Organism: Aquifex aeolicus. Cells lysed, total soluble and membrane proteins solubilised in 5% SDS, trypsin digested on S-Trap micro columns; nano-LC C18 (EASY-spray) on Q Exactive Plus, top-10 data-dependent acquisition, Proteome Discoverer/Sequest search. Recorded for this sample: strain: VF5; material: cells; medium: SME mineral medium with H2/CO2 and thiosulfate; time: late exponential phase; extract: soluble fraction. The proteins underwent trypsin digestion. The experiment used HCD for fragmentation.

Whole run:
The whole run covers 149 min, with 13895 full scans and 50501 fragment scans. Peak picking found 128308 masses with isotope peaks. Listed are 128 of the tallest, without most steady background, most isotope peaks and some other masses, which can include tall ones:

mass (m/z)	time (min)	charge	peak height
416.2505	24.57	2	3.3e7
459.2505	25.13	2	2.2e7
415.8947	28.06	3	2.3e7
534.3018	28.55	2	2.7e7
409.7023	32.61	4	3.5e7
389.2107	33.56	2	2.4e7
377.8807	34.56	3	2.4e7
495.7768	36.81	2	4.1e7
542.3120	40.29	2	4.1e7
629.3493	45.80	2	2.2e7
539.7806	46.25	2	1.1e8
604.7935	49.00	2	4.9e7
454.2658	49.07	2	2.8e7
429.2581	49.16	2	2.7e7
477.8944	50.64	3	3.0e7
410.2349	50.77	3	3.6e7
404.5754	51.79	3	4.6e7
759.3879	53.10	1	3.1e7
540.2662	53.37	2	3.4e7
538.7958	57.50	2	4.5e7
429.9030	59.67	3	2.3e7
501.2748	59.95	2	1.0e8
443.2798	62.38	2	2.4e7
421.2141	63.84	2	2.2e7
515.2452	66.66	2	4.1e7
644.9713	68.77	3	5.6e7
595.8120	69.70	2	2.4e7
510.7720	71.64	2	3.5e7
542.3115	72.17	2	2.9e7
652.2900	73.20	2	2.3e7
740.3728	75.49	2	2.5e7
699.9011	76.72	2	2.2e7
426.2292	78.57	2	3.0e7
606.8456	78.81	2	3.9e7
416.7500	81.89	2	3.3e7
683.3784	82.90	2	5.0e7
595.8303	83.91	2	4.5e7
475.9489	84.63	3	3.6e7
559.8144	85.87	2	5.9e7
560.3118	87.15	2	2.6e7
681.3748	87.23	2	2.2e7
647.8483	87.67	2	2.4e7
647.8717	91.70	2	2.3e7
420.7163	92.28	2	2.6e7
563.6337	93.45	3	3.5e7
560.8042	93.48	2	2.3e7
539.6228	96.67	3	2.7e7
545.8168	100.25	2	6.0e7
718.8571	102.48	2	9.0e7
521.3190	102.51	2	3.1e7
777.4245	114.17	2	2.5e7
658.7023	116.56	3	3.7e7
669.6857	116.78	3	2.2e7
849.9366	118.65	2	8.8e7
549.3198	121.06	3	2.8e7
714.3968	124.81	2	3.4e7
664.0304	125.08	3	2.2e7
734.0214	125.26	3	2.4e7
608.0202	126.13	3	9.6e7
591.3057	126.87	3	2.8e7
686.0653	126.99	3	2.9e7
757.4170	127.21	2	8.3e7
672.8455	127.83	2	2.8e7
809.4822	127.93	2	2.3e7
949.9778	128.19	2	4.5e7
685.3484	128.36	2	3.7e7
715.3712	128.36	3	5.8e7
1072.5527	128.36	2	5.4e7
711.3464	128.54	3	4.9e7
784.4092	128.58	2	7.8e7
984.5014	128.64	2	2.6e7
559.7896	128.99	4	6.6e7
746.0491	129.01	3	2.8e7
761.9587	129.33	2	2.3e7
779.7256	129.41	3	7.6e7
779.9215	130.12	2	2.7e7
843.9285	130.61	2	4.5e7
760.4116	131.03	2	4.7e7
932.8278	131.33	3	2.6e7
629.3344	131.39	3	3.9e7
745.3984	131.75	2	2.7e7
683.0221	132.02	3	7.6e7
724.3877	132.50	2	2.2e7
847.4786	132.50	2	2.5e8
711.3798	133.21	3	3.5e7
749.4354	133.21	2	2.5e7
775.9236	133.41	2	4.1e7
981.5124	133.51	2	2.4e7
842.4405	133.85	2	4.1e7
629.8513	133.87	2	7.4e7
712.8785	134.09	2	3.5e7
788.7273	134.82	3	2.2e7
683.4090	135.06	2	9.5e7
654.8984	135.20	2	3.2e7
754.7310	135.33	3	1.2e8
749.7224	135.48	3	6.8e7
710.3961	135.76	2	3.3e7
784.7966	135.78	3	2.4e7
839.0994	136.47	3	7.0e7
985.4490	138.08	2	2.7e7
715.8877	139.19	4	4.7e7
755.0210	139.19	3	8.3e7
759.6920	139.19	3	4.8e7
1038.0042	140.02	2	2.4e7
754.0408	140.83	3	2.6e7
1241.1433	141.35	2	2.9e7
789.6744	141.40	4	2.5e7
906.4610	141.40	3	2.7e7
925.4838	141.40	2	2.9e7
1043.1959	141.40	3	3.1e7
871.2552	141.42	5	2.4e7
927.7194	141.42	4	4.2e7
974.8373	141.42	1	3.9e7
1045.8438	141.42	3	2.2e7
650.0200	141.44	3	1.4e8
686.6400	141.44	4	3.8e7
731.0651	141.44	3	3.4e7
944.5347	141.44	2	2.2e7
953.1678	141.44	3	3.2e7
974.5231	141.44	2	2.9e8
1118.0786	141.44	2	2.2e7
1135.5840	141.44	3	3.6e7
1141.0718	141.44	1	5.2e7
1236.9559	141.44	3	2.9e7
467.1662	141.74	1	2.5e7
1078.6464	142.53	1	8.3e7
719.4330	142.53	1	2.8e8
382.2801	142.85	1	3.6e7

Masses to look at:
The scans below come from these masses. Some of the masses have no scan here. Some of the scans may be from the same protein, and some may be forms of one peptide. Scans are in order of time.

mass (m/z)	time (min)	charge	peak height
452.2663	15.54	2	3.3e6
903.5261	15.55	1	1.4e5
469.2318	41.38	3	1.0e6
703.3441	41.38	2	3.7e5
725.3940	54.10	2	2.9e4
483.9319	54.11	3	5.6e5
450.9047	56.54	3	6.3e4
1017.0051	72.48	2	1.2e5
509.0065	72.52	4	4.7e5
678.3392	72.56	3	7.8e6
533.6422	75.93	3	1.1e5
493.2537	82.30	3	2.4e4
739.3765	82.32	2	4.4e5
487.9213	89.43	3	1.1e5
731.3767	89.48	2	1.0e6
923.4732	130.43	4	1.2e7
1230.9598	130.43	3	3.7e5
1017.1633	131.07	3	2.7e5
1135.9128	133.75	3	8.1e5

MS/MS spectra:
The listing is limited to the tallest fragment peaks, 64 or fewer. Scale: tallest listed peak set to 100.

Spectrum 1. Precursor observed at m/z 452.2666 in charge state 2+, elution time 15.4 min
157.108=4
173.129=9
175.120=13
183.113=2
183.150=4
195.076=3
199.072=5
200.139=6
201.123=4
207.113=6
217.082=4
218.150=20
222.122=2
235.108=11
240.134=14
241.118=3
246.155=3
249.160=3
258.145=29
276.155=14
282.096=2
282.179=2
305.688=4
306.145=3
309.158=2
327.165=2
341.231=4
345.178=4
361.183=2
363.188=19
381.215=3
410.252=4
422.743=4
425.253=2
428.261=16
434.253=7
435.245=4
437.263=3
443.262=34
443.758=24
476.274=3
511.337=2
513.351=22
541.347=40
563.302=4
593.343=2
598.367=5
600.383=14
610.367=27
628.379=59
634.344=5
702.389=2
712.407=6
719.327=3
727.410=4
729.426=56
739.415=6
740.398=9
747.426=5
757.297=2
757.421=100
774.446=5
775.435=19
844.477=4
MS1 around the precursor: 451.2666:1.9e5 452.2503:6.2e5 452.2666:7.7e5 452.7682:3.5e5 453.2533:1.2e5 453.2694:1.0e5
Identified fragments:
- y2 +EK, 276.155
- y3 +S, 363.188
- y4 +L, 476.274
- y5 +S, 563.302
- y6 +A, 634.344
- y7 +L, 747.426
- b3 +RLA, 341.231
- b4 +S, 428.261
- b5 +L, 541.347
- b6 +S, 628.379
- b7 +E, 757.421
- y2-H2O, 258.145
- y3-H2O, 345.178
- y6-NH3 2+, 309.158
- y7-H2O, 729.426
- b4-H2O, 410.252
- b6-H2O, 610.367
- b6-H2O 2+, 305.688
- b7-H2O, 739.415
- b7-NH3, 740.398
- a5, 513.351
- a6, 600.383
- prec-H2O 2+, 443.262
- prec-NH3 2+, 443.758
- internal SL-CO, 173.129
- internal SL-H2O, 183.113
- internal SE-H2O, 199.072
- internal SL, 201.123
- internal SE, 217.082
Proposed peptide: RLASLSEK - confident, 99%
From: 5-methyltetrahydropteroyltriglutamate--homocysteine methyltransferase (metE, O67606)

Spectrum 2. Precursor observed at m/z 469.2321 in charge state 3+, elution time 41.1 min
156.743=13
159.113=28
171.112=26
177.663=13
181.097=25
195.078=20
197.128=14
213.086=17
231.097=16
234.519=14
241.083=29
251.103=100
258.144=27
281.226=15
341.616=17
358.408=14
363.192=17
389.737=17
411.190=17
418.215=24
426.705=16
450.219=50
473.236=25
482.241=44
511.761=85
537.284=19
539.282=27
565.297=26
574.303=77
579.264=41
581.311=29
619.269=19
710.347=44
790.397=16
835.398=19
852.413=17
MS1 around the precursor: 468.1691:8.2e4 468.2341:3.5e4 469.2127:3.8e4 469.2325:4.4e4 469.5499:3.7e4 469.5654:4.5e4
Identified fragments:
- y3 +SEK, 363.192
- y4 +S, 450.219
- y5 +E, 579.264
- y8 2+ +REV, 482.241
- y10 2+ +AL, 574.303
- y2-H2O, 258.144
- y8-H2O 2+, 473.236
- y10-H2O 2+, 565.297
- b2-H2O, 241.083
- b5-H2O, 581.311
- b6-H2O, 710.347
- a2, 231.097
Proposed peptide: EEALREVESSEK - probable, 90%
From: 5-methyltetrahydropteroyltriglutamate--homocysteine methyltransferase (metE, O67606)

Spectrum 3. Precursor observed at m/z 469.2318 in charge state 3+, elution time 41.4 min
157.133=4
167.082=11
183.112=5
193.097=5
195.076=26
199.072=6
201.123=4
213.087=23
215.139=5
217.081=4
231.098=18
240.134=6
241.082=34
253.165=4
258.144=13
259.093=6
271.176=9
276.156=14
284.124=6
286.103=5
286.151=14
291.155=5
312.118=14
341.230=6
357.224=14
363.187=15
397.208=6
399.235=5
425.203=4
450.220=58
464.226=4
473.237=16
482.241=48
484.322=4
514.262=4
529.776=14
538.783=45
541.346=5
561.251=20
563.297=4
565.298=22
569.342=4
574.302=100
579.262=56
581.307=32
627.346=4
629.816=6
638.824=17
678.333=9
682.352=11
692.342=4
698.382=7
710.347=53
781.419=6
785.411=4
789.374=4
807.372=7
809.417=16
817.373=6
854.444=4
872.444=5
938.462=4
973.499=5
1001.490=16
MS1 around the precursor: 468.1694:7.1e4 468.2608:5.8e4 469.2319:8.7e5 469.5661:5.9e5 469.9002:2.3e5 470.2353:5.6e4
Same precursor as scan 2 and at about the same time. The peaks in common include that scan's y3, y4, y5, y8 2+ and y10 2+.
Identified fragments:
- y2 +EK, 276.156
- y3 +S, 363.187
- y4 +S, 450.220
- y5 +E, 579.262
- y6 +V, 678.333
- y7 +E, 807.372
- y8 2+ +R, 482.241
- y9 2+ +L, 538.783
- y10 2+ +A, 574.302
- y11 2+ +E, 638.824
- b2 +EE, 259.093
- y2-H2O, 258.144
- y5-H2O, 561.251
- y8-H2O 2+, 473.237
- y9-H2O 2+, 529.776
- y10-H2O 2+, 565.298
- y11-H2O 2+, 629.816
- b2-H2O, 241.082
- b3-H2O, 312.118
- b4-H2O, 425.203
- b5-H2O, 581.307
- b5-H2O 2+, 291.155
- b6-H2O, 710.347
- b7-H2O, 809.417
- b8-H2O, 938.462
- a2, 231.098
- internal ES-H2O, 199.072
- internal ES, 217.081
- internal RE, 286.151
- internal ALR, 341.230
- internal LRE, 399.235
- internal REVE, 514.262
Proposed peptide: EEALREVESSEK - confident, 99%
From: 5-methyltetrahydropteroyltriglutamate--homocysteine methyltransferase (metE, O67606)

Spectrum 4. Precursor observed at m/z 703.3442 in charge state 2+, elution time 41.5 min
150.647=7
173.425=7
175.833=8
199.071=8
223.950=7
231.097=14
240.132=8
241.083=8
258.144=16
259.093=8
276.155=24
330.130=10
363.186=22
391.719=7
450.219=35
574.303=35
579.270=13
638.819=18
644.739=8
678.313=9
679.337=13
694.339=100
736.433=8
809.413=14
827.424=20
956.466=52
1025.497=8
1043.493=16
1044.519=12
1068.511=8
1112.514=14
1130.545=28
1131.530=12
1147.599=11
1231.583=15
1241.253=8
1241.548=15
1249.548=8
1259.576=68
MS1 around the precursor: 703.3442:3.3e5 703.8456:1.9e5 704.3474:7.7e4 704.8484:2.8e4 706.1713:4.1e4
The same neutral mass as scan 3, in a different charge state and at about the same time. Recurring here: scan 3's b2, y2, y3, y4, y5, y10 2+ and y11 2+.
Identified fragments:
- y2 +EK, 276.155
- y3 +S, 363.186
- y4 +S, 450.219
- y5 +E, 579.270
- y10, 1147.599
- y10 2+, 574.303
- y11 2+ +E, 638.819
- b2 +EE, 259.093
- b3 +A, 330.130
- b7, 827.424
- b8 +E, 956.466
- b9 +S, 1043.493
- b10 +S, 1130.545
- b11 +E, 1259.576
- y2-H2O, 258.144
- b2-H2O, 241.083
- b7-H2O, 809.413
- b9-H2O, 1025.497
- b10-H2O, 1112.514
- b11-H2O, 1241.548
- a2, 231.097
- a11, 1231.583
- prec-H2O 2+, 694.339
Proposed peptide: EEALREVESSEK - confident, 99%
From: 5-methyltetrahydropteroyltriglutamate--homocysteine methyltransferase (metE, O67606)

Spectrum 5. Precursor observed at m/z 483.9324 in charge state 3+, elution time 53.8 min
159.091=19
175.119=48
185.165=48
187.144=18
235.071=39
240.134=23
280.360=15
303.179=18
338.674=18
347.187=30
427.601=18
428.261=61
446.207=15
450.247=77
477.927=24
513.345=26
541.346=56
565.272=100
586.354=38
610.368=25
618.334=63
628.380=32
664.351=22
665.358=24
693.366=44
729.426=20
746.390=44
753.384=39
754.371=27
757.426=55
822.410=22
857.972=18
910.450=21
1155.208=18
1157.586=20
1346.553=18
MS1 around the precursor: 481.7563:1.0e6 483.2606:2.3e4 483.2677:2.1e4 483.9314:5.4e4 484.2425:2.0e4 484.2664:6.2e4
Relative to scan 1, the neutral mass is about 546.26 Da heavier. Recurring here: that scan's b4, b5, b6 and b7. Moved by the same mass: scan 1's y2 to 822.410 (y6 here).
Identified fragments:
- y1 +R, 175.119
- y2 +Q, 303.179
- y3 +F, 450.247
- y4 +D, 565.272
- y5 +K, 693.366
- y5 2+, 347.187
- y6 +E, 822.410
- b4, 428.261
- b5 +L, 541.346
- b6 +S, 628.380
- b7 +E, 757.426
- y5-NH3 2+, 338.674
- b6-H2O, 610.368
- a7, 729.426
- prec-H2O 3+, 477.927
Proposed peptide: RLASLSEKDFQR - confident, 99%
From: 5-methyltetrahydropteroyltriglutamate--homocysteine methyltransferase (metE, O67606)

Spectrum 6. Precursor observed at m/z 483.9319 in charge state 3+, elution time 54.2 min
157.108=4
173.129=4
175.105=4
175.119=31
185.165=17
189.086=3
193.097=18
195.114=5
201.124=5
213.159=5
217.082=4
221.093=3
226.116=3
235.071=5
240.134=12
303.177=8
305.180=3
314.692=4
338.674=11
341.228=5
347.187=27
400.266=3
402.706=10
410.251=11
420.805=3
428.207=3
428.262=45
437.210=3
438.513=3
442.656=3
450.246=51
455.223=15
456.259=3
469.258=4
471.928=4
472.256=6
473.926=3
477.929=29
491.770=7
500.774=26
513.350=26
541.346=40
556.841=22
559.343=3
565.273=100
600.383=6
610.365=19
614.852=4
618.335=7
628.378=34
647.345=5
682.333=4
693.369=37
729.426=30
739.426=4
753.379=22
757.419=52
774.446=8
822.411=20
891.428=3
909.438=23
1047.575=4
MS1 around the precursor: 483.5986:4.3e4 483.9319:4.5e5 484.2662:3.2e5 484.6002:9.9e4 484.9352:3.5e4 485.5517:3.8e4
The same precursor as scan 5 and at about the same time. Recurring here: scan 5's b7, y1, y2, y3, y4, y5, y5 2+ and y6.
Identified fragments:
- y1 +R, 175.119
- y2 +Q, 303.177
- y3 +F, 450.246
- y4 +D, 565.273
- y5 +K, 693.369
- y5 2+, 347.187
- y6 +E, 822.411
- y7 +S, 909.438
- y7 2+, 455.223
- y11 2+, 647.345
- b3 +RLA, 341.228
- b4 +S, 428.262
- b5 +L, 541.346
- b6 +S, 628.378
- b6 2+, 314.692
- b7 +E, 757.419
- b9 2+ +KD, 500.774
- y1-H2O, 157.108
- y5-NH3 2+, 338.674
- y6-H2O 2+, 402.706
- y7-H2O, 891.428
- b4-H2O, 410.251
- b6-H2O, 610.365
- b9-H2O 2+, 491.770
- a4, 400.266
- a5, 513.350
- a6, 600.383
- a7, 729.426
- prec-H2O 3+, 477.929
- internal SL-CO, 173.129
- internal SE-CO, 189.086
- internal SL, 201.124
- internal SE, 217.082
Proposed peptide: RLASLSEKDFQR - confident, 99%
From: 5-methyltetrahydropteroyltriglutamate--homocysteine methyltransferase (metE, O67606)

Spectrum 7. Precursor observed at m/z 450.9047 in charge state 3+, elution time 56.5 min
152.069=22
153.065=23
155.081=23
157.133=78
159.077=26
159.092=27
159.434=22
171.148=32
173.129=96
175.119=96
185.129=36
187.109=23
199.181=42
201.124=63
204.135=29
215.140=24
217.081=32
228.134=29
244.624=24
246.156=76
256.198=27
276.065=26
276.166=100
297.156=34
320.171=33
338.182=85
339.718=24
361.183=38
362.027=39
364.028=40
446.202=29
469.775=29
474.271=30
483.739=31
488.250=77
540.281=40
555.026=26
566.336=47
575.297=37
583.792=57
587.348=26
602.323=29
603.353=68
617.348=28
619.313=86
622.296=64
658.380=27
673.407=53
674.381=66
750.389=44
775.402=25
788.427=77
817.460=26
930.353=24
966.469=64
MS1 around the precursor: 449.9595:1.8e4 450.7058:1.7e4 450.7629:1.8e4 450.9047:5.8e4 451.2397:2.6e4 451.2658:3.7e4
Identified fragments:
- y1 +R, 175.119
- y4 +D(cam)FQ, 622.296
- y5 +K, 750.389
- y7 +SE, 966.469
- y7 2+, 483.739
- y8 2+ +L, 540.281
- y9 2+ +S, 583.792
- y10 2+ +A, 619.313
- b2 +LA, 185.129
- a2, 157.133
Proposed peptide: LASLSEKD(cam)FQR - likely, 70% or none of these - unlikely, 30%
From: 5-methyltetrahydropteroyltriglutamate--homocysteine methyltransferase (metE, O67606), if the peptide is right

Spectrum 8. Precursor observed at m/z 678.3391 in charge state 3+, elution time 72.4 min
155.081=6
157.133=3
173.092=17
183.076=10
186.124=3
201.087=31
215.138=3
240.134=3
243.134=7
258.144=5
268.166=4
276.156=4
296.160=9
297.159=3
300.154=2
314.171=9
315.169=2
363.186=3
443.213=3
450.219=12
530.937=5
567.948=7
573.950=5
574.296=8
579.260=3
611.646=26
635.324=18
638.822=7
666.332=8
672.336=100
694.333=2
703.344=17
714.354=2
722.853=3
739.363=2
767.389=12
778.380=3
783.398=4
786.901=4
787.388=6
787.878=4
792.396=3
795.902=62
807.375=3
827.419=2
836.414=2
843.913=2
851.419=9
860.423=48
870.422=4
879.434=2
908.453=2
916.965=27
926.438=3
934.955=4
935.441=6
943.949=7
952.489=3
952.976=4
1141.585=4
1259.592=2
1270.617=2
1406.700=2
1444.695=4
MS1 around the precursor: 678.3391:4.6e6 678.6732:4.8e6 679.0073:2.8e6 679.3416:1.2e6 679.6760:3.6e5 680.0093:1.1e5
Relative to scan 2, the neutral mass is about 627.32 Da heavier. Recurring here: that scan's y3, y4, y5 and y10 2+. Shifted by that mass, divided by the ion's charge: scan 2's y8 2+ to 795.902 (y14 2+ here).
Identified fragments:
- y2 +EK, 276.156
- y3 +S, 363.186
- y4 +S, 450.219
- y5 +E, 579.260
- y7 +EV, 807.375
- y10 2+ +ALR, 574.296
- y11 2+ +E, 638.822
- y12 2+ +E, 703.344
- y13 2+ +K, 767.389
- y14 2+ +G, 795.902
- y15 2+ +E, 860.423
- y15 3+, 573.950
- y16 2+ +L, 916.965
- y16 3+, 611.646
- y17 2+ +A, 952.489
- y17 3+, 635.324
- b2 +EA, 201.087
- b3 +L, 314.171
- b4 +E, 443.213
- b14 2+, 792.396
- b16 2+ +SS, 879.434
- b17 2+ +E, 943.949
- y2-H2O, 258.144
- y12-H2O 2+, 694.333
- y14-H2O 2+, 786.901
- y14-NH3 2+, 787.388
- y15-H2O 2+, 851.419
- y16-NH3 2+, 908.453
- b2-H2O, 183.076
- b3-H2O, 296.160
- b7-H2O, 739.363
- b14-H2O 2+, 783.398
- b16-H2O 2+, 870.422
- b17-H2O 2+, 934.955
- b17-NH3 2+, 935.441
- a2, 173.092
- prec-H2O 3+, 672.336
- internal GK, 186.124
- internal LE-CO, 215.138
- internal LE, 243.134
- internal LEG, 300.154
Proposed peptide: EALEGKEEALREVESSEK - confident, 99%
From: 5-methyltetrahydropteroyltriglutamate--homocysteine methyltransferase (metE, O67606)

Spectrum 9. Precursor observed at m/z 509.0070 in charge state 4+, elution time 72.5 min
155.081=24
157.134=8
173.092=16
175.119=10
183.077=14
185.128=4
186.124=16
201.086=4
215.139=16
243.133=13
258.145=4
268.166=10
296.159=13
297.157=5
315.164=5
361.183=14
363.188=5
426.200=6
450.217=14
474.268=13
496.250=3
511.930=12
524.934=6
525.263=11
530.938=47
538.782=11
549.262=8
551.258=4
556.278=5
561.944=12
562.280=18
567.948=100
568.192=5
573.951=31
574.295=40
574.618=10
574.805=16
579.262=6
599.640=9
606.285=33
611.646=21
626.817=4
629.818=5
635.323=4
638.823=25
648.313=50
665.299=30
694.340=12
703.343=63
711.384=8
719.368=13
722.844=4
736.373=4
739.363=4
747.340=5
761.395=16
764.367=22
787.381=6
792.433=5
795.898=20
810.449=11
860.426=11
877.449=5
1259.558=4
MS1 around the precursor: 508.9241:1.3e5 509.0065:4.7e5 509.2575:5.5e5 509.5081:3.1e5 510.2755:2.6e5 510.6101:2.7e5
Same neutral mass as scan 8, at another charge and at about the same time. The peaks in common include that scan's y5, y11 2+, y12 2+, y14 2+, y15 2+, y15 3+, y16 3+ and y17 3+.
Identified fragments:
- y3 +SEK, 363.188
- y4 +S, 450.217
- y5 +E, 579.262
- y9 2+, 538.782
- y11 2+ +EA, 638.823
- y12 2+ +E, 703.343
- y13 3+ +K, 511.930
- y14 2+ +G, 795.898
- y14 3+, 530.938
- y15 2+ +E, 860.426
- y15 3+, 573.951
- y16 3+ +L, 611.646
- y17 3+ +A, 635.323
- b2 +EA, 201.086
- y2-H2O, 258.145
- y11-H2O 2+, 629.818
- y12-H2O 2+, 694.340
- b2-H2O, 183.077
- b3-H2O, 296.159
- b7-H2O, 739.363
- b13-NH3 2+, 719.368
- a2, 173.092
- internal AL-CO, 157.134
- internal AL, 185.128
- internal GK, 186.124
- internal LE-CO, 215.139
- internal LE, 243.133
- internal EGK-H2O, 297.157
- internal EGK, 315.164
Proposed peptide: EALEGKEEALREVESSEK - confident, 99%
From: 5-methyltetrahydropteroyltriglutamate--homocysteine methyltransferase (metE, O67606)

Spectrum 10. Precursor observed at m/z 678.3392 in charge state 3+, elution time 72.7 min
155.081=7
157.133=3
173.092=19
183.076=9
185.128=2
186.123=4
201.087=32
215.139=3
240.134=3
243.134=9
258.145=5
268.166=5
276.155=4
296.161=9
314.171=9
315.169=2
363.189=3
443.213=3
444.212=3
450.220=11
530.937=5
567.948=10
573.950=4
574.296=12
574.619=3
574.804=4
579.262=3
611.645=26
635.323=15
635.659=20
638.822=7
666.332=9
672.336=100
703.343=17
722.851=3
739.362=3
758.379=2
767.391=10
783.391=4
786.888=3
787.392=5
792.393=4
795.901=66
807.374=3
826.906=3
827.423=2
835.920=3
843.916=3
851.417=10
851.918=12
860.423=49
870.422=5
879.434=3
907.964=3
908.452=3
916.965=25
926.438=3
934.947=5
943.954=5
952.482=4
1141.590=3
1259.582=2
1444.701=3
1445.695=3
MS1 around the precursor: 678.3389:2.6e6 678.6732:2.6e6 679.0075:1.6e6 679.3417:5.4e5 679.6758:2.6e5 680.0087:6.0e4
The same precursor as scan 8 and at about the same time. Recurring here: scan 8's y13 2+, y14 2+, y15 2+, y15 3+, y16 2+, y16 3+, y17 2+ and y17 3+.
Identified fragments:
- y2 +EK, 276.155
- y3 +S, 363.189
- y4 +S, 450.220
- y5 +E, 579.262
- y7 +EV, 807.374
- y10 2+ +ALR, 574.296
- y11 2+ +E, 638.822
- y12 2+ +E, 703.343
- y13 2+ +K, 767.391
- y14 2+ +G, 795.901
- y15 2+ +E, 860.423
- y15 3+, 573.950
- y16 2+ +L, 916.965
- y16 3+, 611.645
- y17 2+ +A, 952.482
- y17 3+, 635.323
- b2 +EA, 201.087
- b3 +L, 314.171
- b4 +E, 443.213
- b14 2+, 792.393
- b15 2+ +S, 835.920
- b16 2+ +S, 879.434
- b17 2+ +E, 943.954
- y2-H2O, 258.145
- y13-H2O 2+, 758.379
- y14-NH3 2+, 787.392
- y15-H2O 2+, 851.417
- y16-H2O 2+, 907.964
- y16-NH3 2+, 908.452
- b2-H2O, 183.076
- b3-H2O, 296.161
- b7-H2O, 739.362
- b14-H2O 2+, 783.391
- b15-H2O 2+, 826.906
- b16-H2O 2+, 870.422
- b17-H2O 2+, 934.947
- a2, 173.092
- prec-H2O 3+, 672.336
- internal AL-CO, 157.133
- internal AL, 185.128
- internal GK, 186.123
- internal LE-CO, 215.139
- internal LE, 243.134
- internal EGK, 315.169
- y17 3+ 13C, 635.659
- y15-H2O 2+ 13C, 851.918
Proposed peptide: EALEGKEEALREVESSEK - confident, 99%
From: 5-methyltetrahydropteroyltriglutamate--homocysteine methyltransferase (metE, O67606)

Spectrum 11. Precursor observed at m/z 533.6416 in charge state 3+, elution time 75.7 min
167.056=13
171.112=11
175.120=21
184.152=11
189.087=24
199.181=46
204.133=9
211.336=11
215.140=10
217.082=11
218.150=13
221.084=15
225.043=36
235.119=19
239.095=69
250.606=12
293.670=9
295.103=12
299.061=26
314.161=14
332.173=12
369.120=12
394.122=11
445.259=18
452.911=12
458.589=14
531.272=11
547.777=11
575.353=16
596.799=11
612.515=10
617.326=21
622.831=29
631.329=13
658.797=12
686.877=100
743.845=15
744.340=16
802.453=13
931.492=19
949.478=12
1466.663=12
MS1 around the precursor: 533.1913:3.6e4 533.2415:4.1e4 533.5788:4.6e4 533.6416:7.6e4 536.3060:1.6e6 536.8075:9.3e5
Identified fragments:
- y1 +R, 175.120
- y5, 617.326
- y7 +GK, 802.453
- y8 +E, 931.492
- y11 2+ +EAL, 622.831
- y12 2+ +K, 686.877
- a2, 199.181
Proposed peptide: LIKEALEGKEEALR - probable, 90%
From: 5-methyltetrahydropteroyltriglutamate--homocysteine methyltransferase (metE, O67606)

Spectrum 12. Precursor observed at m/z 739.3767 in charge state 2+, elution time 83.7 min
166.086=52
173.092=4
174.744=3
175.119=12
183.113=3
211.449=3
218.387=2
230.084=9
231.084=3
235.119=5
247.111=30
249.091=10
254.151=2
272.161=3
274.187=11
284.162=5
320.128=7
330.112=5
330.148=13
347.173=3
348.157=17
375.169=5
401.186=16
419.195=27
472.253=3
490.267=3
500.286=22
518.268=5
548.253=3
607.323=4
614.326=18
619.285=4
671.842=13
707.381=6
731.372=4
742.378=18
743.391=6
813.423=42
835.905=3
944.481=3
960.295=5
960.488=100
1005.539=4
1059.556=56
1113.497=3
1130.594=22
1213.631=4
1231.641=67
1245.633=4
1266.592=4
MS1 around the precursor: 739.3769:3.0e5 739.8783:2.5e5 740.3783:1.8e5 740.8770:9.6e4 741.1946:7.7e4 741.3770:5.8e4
Identified fragments:
- y1 +R, 175.119
- y2 +V, 274.187
- y4 +PE, 500.286
- y5 +N, 614.326
- y6 +Q, 742.378
- y7 +A, 813.423
- y8 +F, 960.488
- y9 +V, 1059.556
- y10 +A, 1130.594
- y11 +T, 1231.641
- b2 +VM(ox), 247.111
- b3 +T, 348.157
- b4 +A, 419.195
- b5 +V, 518.268
- y11-H2O, 1213.631
- y11-H2O 2+, 607.323
- b2-CH4SO, 183.113
- b3-CH4SO, 284.162
- b3-H2O, 330.148
- b4-H2O, 401.186
- a5, 490.267
- prec-CH4SO 2+, 707.381
- internal TA, 173.092
- internal M(ox)T, 249.091
- internal TAV-H2O, 254.151
- internal TAV, 272.161
- internal M(ox)TA, 320.128
- internal FAQ, 347.173
Proposed peptide: VM(ox)TAVFAQNPEVR - confident, 99%
From: 5-methyltetrahydropteroyltriglutamate--homocysteine methyltransferase (metE, O67606)

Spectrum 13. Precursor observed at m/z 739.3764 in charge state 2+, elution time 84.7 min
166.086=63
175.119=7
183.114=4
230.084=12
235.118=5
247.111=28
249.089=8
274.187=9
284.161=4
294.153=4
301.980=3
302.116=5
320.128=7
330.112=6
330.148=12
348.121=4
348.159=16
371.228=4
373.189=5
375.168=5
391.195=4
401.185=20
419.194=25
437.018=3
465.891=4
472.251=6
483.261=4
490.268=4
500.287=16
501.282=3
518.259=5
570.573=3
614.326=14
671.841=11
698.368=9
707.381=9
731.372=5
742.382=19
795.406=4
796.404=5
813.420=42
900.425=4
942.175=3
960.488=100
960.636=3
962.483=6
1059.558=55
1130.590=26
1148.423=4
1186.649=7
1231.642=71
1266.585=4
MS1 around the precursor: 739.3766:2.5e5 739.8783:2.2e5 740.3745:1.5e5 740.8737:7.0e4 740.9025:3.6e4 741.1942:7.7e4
The same precursor as scan 12. The peaks in common include scan 12's y4, y5, y6, y7, y8, y9, y10 and y11.
Identified fragments:
- y1 +R, 175.119
- y2 +V, 274.187
- y4 +PE, 500.287
- y5 +N, 614.326
- y6 +Q, 742.382
- y7 +A, 813.420
- y8 +F, 960.488
- y9 +V, 1059.558
- y10 +A, 1130.590
- y11 +T, 1231.642
- b2 +VM(ox), 247.111
- b3 +T, 348.159
- b4 +A, 419.194
- b5 +V, 518.259
- y4-NH3, 483.261
- y7-H2O, 795.406
- b2-CH4SO, 183.114
- b3-CH4SO, 284.161
- b3-H2O, 330.148
- b4-H2O, 401.185
- a5, 490.268
- prec-CH4SO 2+, 707.381
- internal M(ox)T, 249.089
- internal M(ox)TA-H2O, 302.116
- internal M(ox)TA, 320.128
Proposed peptide: VM(ox)TAVFAQNPEVR - confident, 99%
From: 5-methyltetrahydropteroyltriglutamate--homocysteine methyltransferase (metE, O67606)

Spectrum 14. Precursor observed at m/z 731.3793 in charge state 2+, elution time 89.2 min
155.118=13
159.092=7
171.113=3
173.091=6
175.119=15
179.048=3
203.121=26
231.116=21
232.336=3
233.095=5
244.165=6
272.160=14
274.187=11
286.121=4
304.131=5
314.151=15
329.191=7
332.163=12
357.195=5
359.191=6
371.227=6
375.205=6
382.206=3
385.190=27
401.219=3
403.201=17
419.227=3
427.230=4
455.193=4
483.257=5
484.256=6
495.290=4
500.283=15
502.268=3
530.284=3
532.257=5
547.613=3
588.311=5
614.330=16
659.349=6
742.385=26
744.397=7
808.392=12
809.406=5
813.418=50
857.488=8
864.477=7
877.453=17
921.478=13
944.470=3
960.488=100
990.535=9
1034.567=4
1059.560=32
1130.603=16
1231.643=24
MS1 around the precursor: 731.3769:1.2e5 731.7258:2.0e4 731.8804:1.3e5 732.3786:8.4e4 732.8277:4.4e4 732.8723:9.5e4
Relative to scan 13, the neutral mass is about 15.99 Da lighter. The peaks in common include scan 13's y4, y5, y6, y7, y8, y9, y10 and y11. Moved by the same mass: scan 13's b2 to 231.116, b3 to 332.163, b4 to 403.201, b5 to 502.268.
Identified fragments:
- y1 +R, 175.119
- y2 +V, 274.187
- y4 +PE, 500.283
- y5 +N, 614.330
- y6 +Q, 742.385
- y7 +A, 813.418
- y8 +F, 960.488
- y9 +V, 1059.560
- y9 2+, 530.284
- y10 +A, 1130.603
- y11 +T, 1231.643
- b2 +VM, 231.116
- b3 +T, 332.163
- b4 +A, 403.201
- b5 +V, 502.268
- y4-NH3, 483.257
- b3-H2O, 314.151
- b4-H2O, 385.190
- b5-H2O, 484.256
- b9-H2O, 944.470
- a2, 203.121
- a4, 375.205
- internal AV, 171.113
- internal TA, 173.091
- internal MT, 233.095
- internal TAV, 272.160
- internal MTA-H2O, 286.121
- internal MTA, 304.131
- internal TAVF, 419.227
Proposed peptide: VMTAVFAQNPEVR - confident, 99%
From: 5-methyltetrahydropteroyltriglutamate--homocysteine methyltransferase (metE, O67606)

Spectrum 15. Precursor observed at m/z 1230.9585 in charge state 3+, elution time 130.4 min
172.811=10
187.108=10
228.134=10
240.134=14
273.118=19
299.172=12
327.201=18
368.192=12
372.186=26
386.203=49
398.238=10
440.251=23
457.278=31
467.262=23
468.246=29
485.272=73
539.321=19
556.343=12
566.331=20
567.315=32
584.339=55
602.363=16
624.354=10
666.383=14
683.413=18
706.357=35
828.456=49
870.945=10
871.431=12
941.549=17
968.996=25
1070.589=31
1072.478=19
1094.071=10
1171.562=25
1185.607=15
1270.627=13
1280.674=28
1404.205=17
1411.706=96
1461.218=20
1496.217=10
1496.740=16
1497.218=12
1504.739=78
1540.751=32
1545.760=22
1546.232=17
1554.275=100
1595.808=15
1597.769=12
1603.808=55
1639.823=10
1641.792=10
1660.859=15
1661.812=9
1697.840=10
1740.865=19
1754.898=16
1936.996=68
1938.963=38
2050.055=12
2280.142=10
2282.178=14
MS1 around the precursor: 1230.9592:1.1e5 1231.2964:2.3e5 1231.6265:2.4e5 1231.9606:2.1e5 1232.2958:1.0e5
Identified fragments:
- y5, 602.363
- y7 +PE, 828.456
- y8 +L, 941.549
- y9 +E, 1070.589
- y10 +D, 1185.607
- y12 +PE, 1411.706
- y12 2+, 706.357
- y13 +E, 1540.751
- y14 +V, 1639.823
- y15 +T, 1740.865
- y15 2+, 870.945
- y17 +PV, 1936.996
- y17 2+, 968.996
- y18 +L, 2050.055
- y19 2+ +H, 1094.071
- y22 2+ +PLY, 1280.674
- y24 2+ +SC(cam), 1404.205
- y25 2+ +N, 1461.218
- y27 2+ +VS, 1554.275
- y28 2+ +V, 1603.808
- b2 +VS, 187.108
- b4 +AN, 372.186
- b5 +L, 485.272
- b6 +V, 584.339
- b7 +V, 683.413
- b14, 1504.739
- b15 +H, 1641.792
- b16 +L, 1754.898
- b21, 2280.142
- y26-NH3 2+, 1496.217
- y27-NH3 2+, 1545.760
- b3-H2O, 240.134
- b5-H2O, 467.262
- b5-NH3, 468.246
- b6-H2O, 566.331
- b6-NH3, 567.315
- b7-NH3, 666.383
- a5, 457.278
- a6, 556.343
- internal NL, 228.134
- internal SAN, 273.118
- internal ANL, 299.172
- internal NLV, 327.201
- internal SANL, 386.203
- internal ANLV, 398.238
- internal PLYHL, 624.354
Proposed peptide: VSANLVVSNSC(cam)PLYHLPVTVEPEDELPEGLKER - confident, 99%
From: 5-methyltetrahydropteroyltriglutamate--homocysteine methyltransferase (metE, O67606)

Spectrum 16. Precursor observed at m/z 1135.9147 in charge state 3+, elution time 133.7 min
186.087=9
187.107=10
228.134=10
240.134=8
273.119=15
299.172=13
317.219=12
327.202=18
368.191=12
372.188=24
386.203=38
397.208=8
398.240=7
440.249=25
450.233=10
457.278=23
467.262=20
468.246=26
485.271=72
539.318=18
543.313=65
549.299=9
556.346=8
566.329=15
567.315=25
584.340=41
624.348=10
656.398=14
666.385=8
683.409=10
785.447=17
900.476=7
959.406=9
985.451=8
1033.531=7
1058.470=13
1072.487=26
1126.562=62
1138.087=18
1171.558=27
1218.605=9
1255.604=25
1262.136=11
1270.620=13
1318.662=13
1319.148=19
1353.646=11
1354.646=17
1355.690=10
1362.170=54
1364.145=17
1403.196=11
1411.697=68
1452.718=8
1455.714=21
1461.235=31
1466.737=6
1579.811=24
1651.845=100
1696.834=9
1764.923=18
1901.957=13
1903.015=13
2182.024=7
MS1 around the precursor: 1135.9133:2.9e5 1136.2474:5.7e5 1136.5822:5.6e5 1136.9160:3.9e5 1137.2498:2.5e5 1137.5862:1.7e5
Against scan 15, this peptide measures about 285.13 Da lighter. Recurring here: that scan's b2, b4, b5, b6 and b7. Shifted by that mass: scan 15's y7 to 543.313 (y5 here), y9 to 785.447 (y7 here), y10 to 900.476 (y8 here), y12 to 1126.562 (y10 here), y13 to 1255.604 (y11 here).
Identified fragments:
- y3 +GLK, 317.219
- y5 +PE, 543.313
- y6 +L, 656.398
- y7 +E, 785.447
- y8 +D, 900.476
- y10 +PE, 1126.562
- y11 +E, 1255.604
- y13 +TV, 1455.714
- y15 +PV, 1651.845
- y16 +L, 1764.923
- y20 2+, 1138.087
- y23 2+ +NSC(cam), 1318.662
- y24 2+ +S, 1362.170
- y25 2+ +V, 1411.697
- y26 2+ +V, 1461.235
- b2 +VS, 187.107
- b4 +AN, 372.188
- b5 +L, 485.271
- b6 +V, 584.340
- b7 +V, 683.409
- y24-NH3 2+, 1353.646
- y25-NH3 2+, 1403.196
- y26-NH3 2+, 1452.718
- b3-H2O, 240.134
- b5-H2O, 467.262
- b5-NH3, 468.246
- b6-H2O, 566.329
- b6-NH3, 567.315
- b7-NH3, 666.385
- a5, 457.278
- a6, 556.346
- internal AN, 186.087
- internal NL, 228.134
- internal SAN, 273.119
- internal ANL, 299.172
- internal NLV, 327.202
- internal SANL, 386.203
- internal LPEG, 397.208
- internal ANLV, 398.240
- internal PLYHL, 624.348
Proposed peptide: VSANLVVSNSC(cam)PLYHLPVTVEPEDELPEGLK - confident, 99%
From: 5-methyltetrahydropteroyltriglutamate--homocysteine methyltransferase (metE, O67606)

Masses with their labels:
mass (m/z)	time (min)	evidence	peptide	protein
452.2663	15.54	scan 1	RLASLSEK	metE
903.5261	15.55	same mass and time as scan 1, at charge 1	RLASLSEK	metE
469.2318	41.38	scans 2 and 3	EEALREVESSEK	metE
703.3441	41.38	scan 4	EEALREVESSEK	metE
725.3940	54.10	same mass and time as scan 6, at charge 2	RLASLSEKDFQR	metE
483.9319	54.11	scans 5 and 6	RLASLSEKDFQR	metE
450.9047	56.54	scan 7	LASLSEKD(cam)FQR (uncertain)	metE, if the peptide is right
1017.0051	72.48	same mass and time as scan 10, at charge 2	EALEGKEEALREVESSEK	metE
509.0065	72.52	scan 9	EALEGKEEALREVESSEK	metE
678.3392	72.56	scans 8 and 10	EALEGKEEALREVESSEK	metE
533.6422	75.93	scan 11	LIKEALEGKEEALR	metE
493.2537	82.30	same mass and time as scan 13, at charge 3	VM(ox)TAVFAQNPEVR	metE
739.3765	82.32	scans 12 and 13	VM(ox)TAVFAQNPEVR	metE
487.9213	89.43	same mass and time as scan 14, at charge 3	VMTAVFAQNPEVR	metE
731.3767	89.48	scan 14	VMTAVFAQNPEVR	metE
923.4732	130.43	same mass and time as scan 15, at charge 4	VSANLVVSNSC(cam)PLYHLPVTVEPEDELPEGLKER	metE
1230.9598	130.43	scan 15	VSANLVVSNSC(cam)PLYHLPVTVEPEDELPEGLKER	metE
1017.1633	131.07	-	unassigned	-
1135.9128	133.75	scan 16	VSANLVVSNSC(cam)PLYHLPVTVEPEDELPEGLK	metE

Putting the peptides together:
- Scans 1, 2, 3, 4, 5, 6, 8, 9, 10, 11, 12, 13, 14, 15 and 16: 8 peptides of 5-methyltetrahydropteroyltriglutamate--homocysteine methyltransferase (metE, O67606). These scans cover residues 318-350, 363-396 and 398-409 of its 761 residues. Scan 7 may belong here too.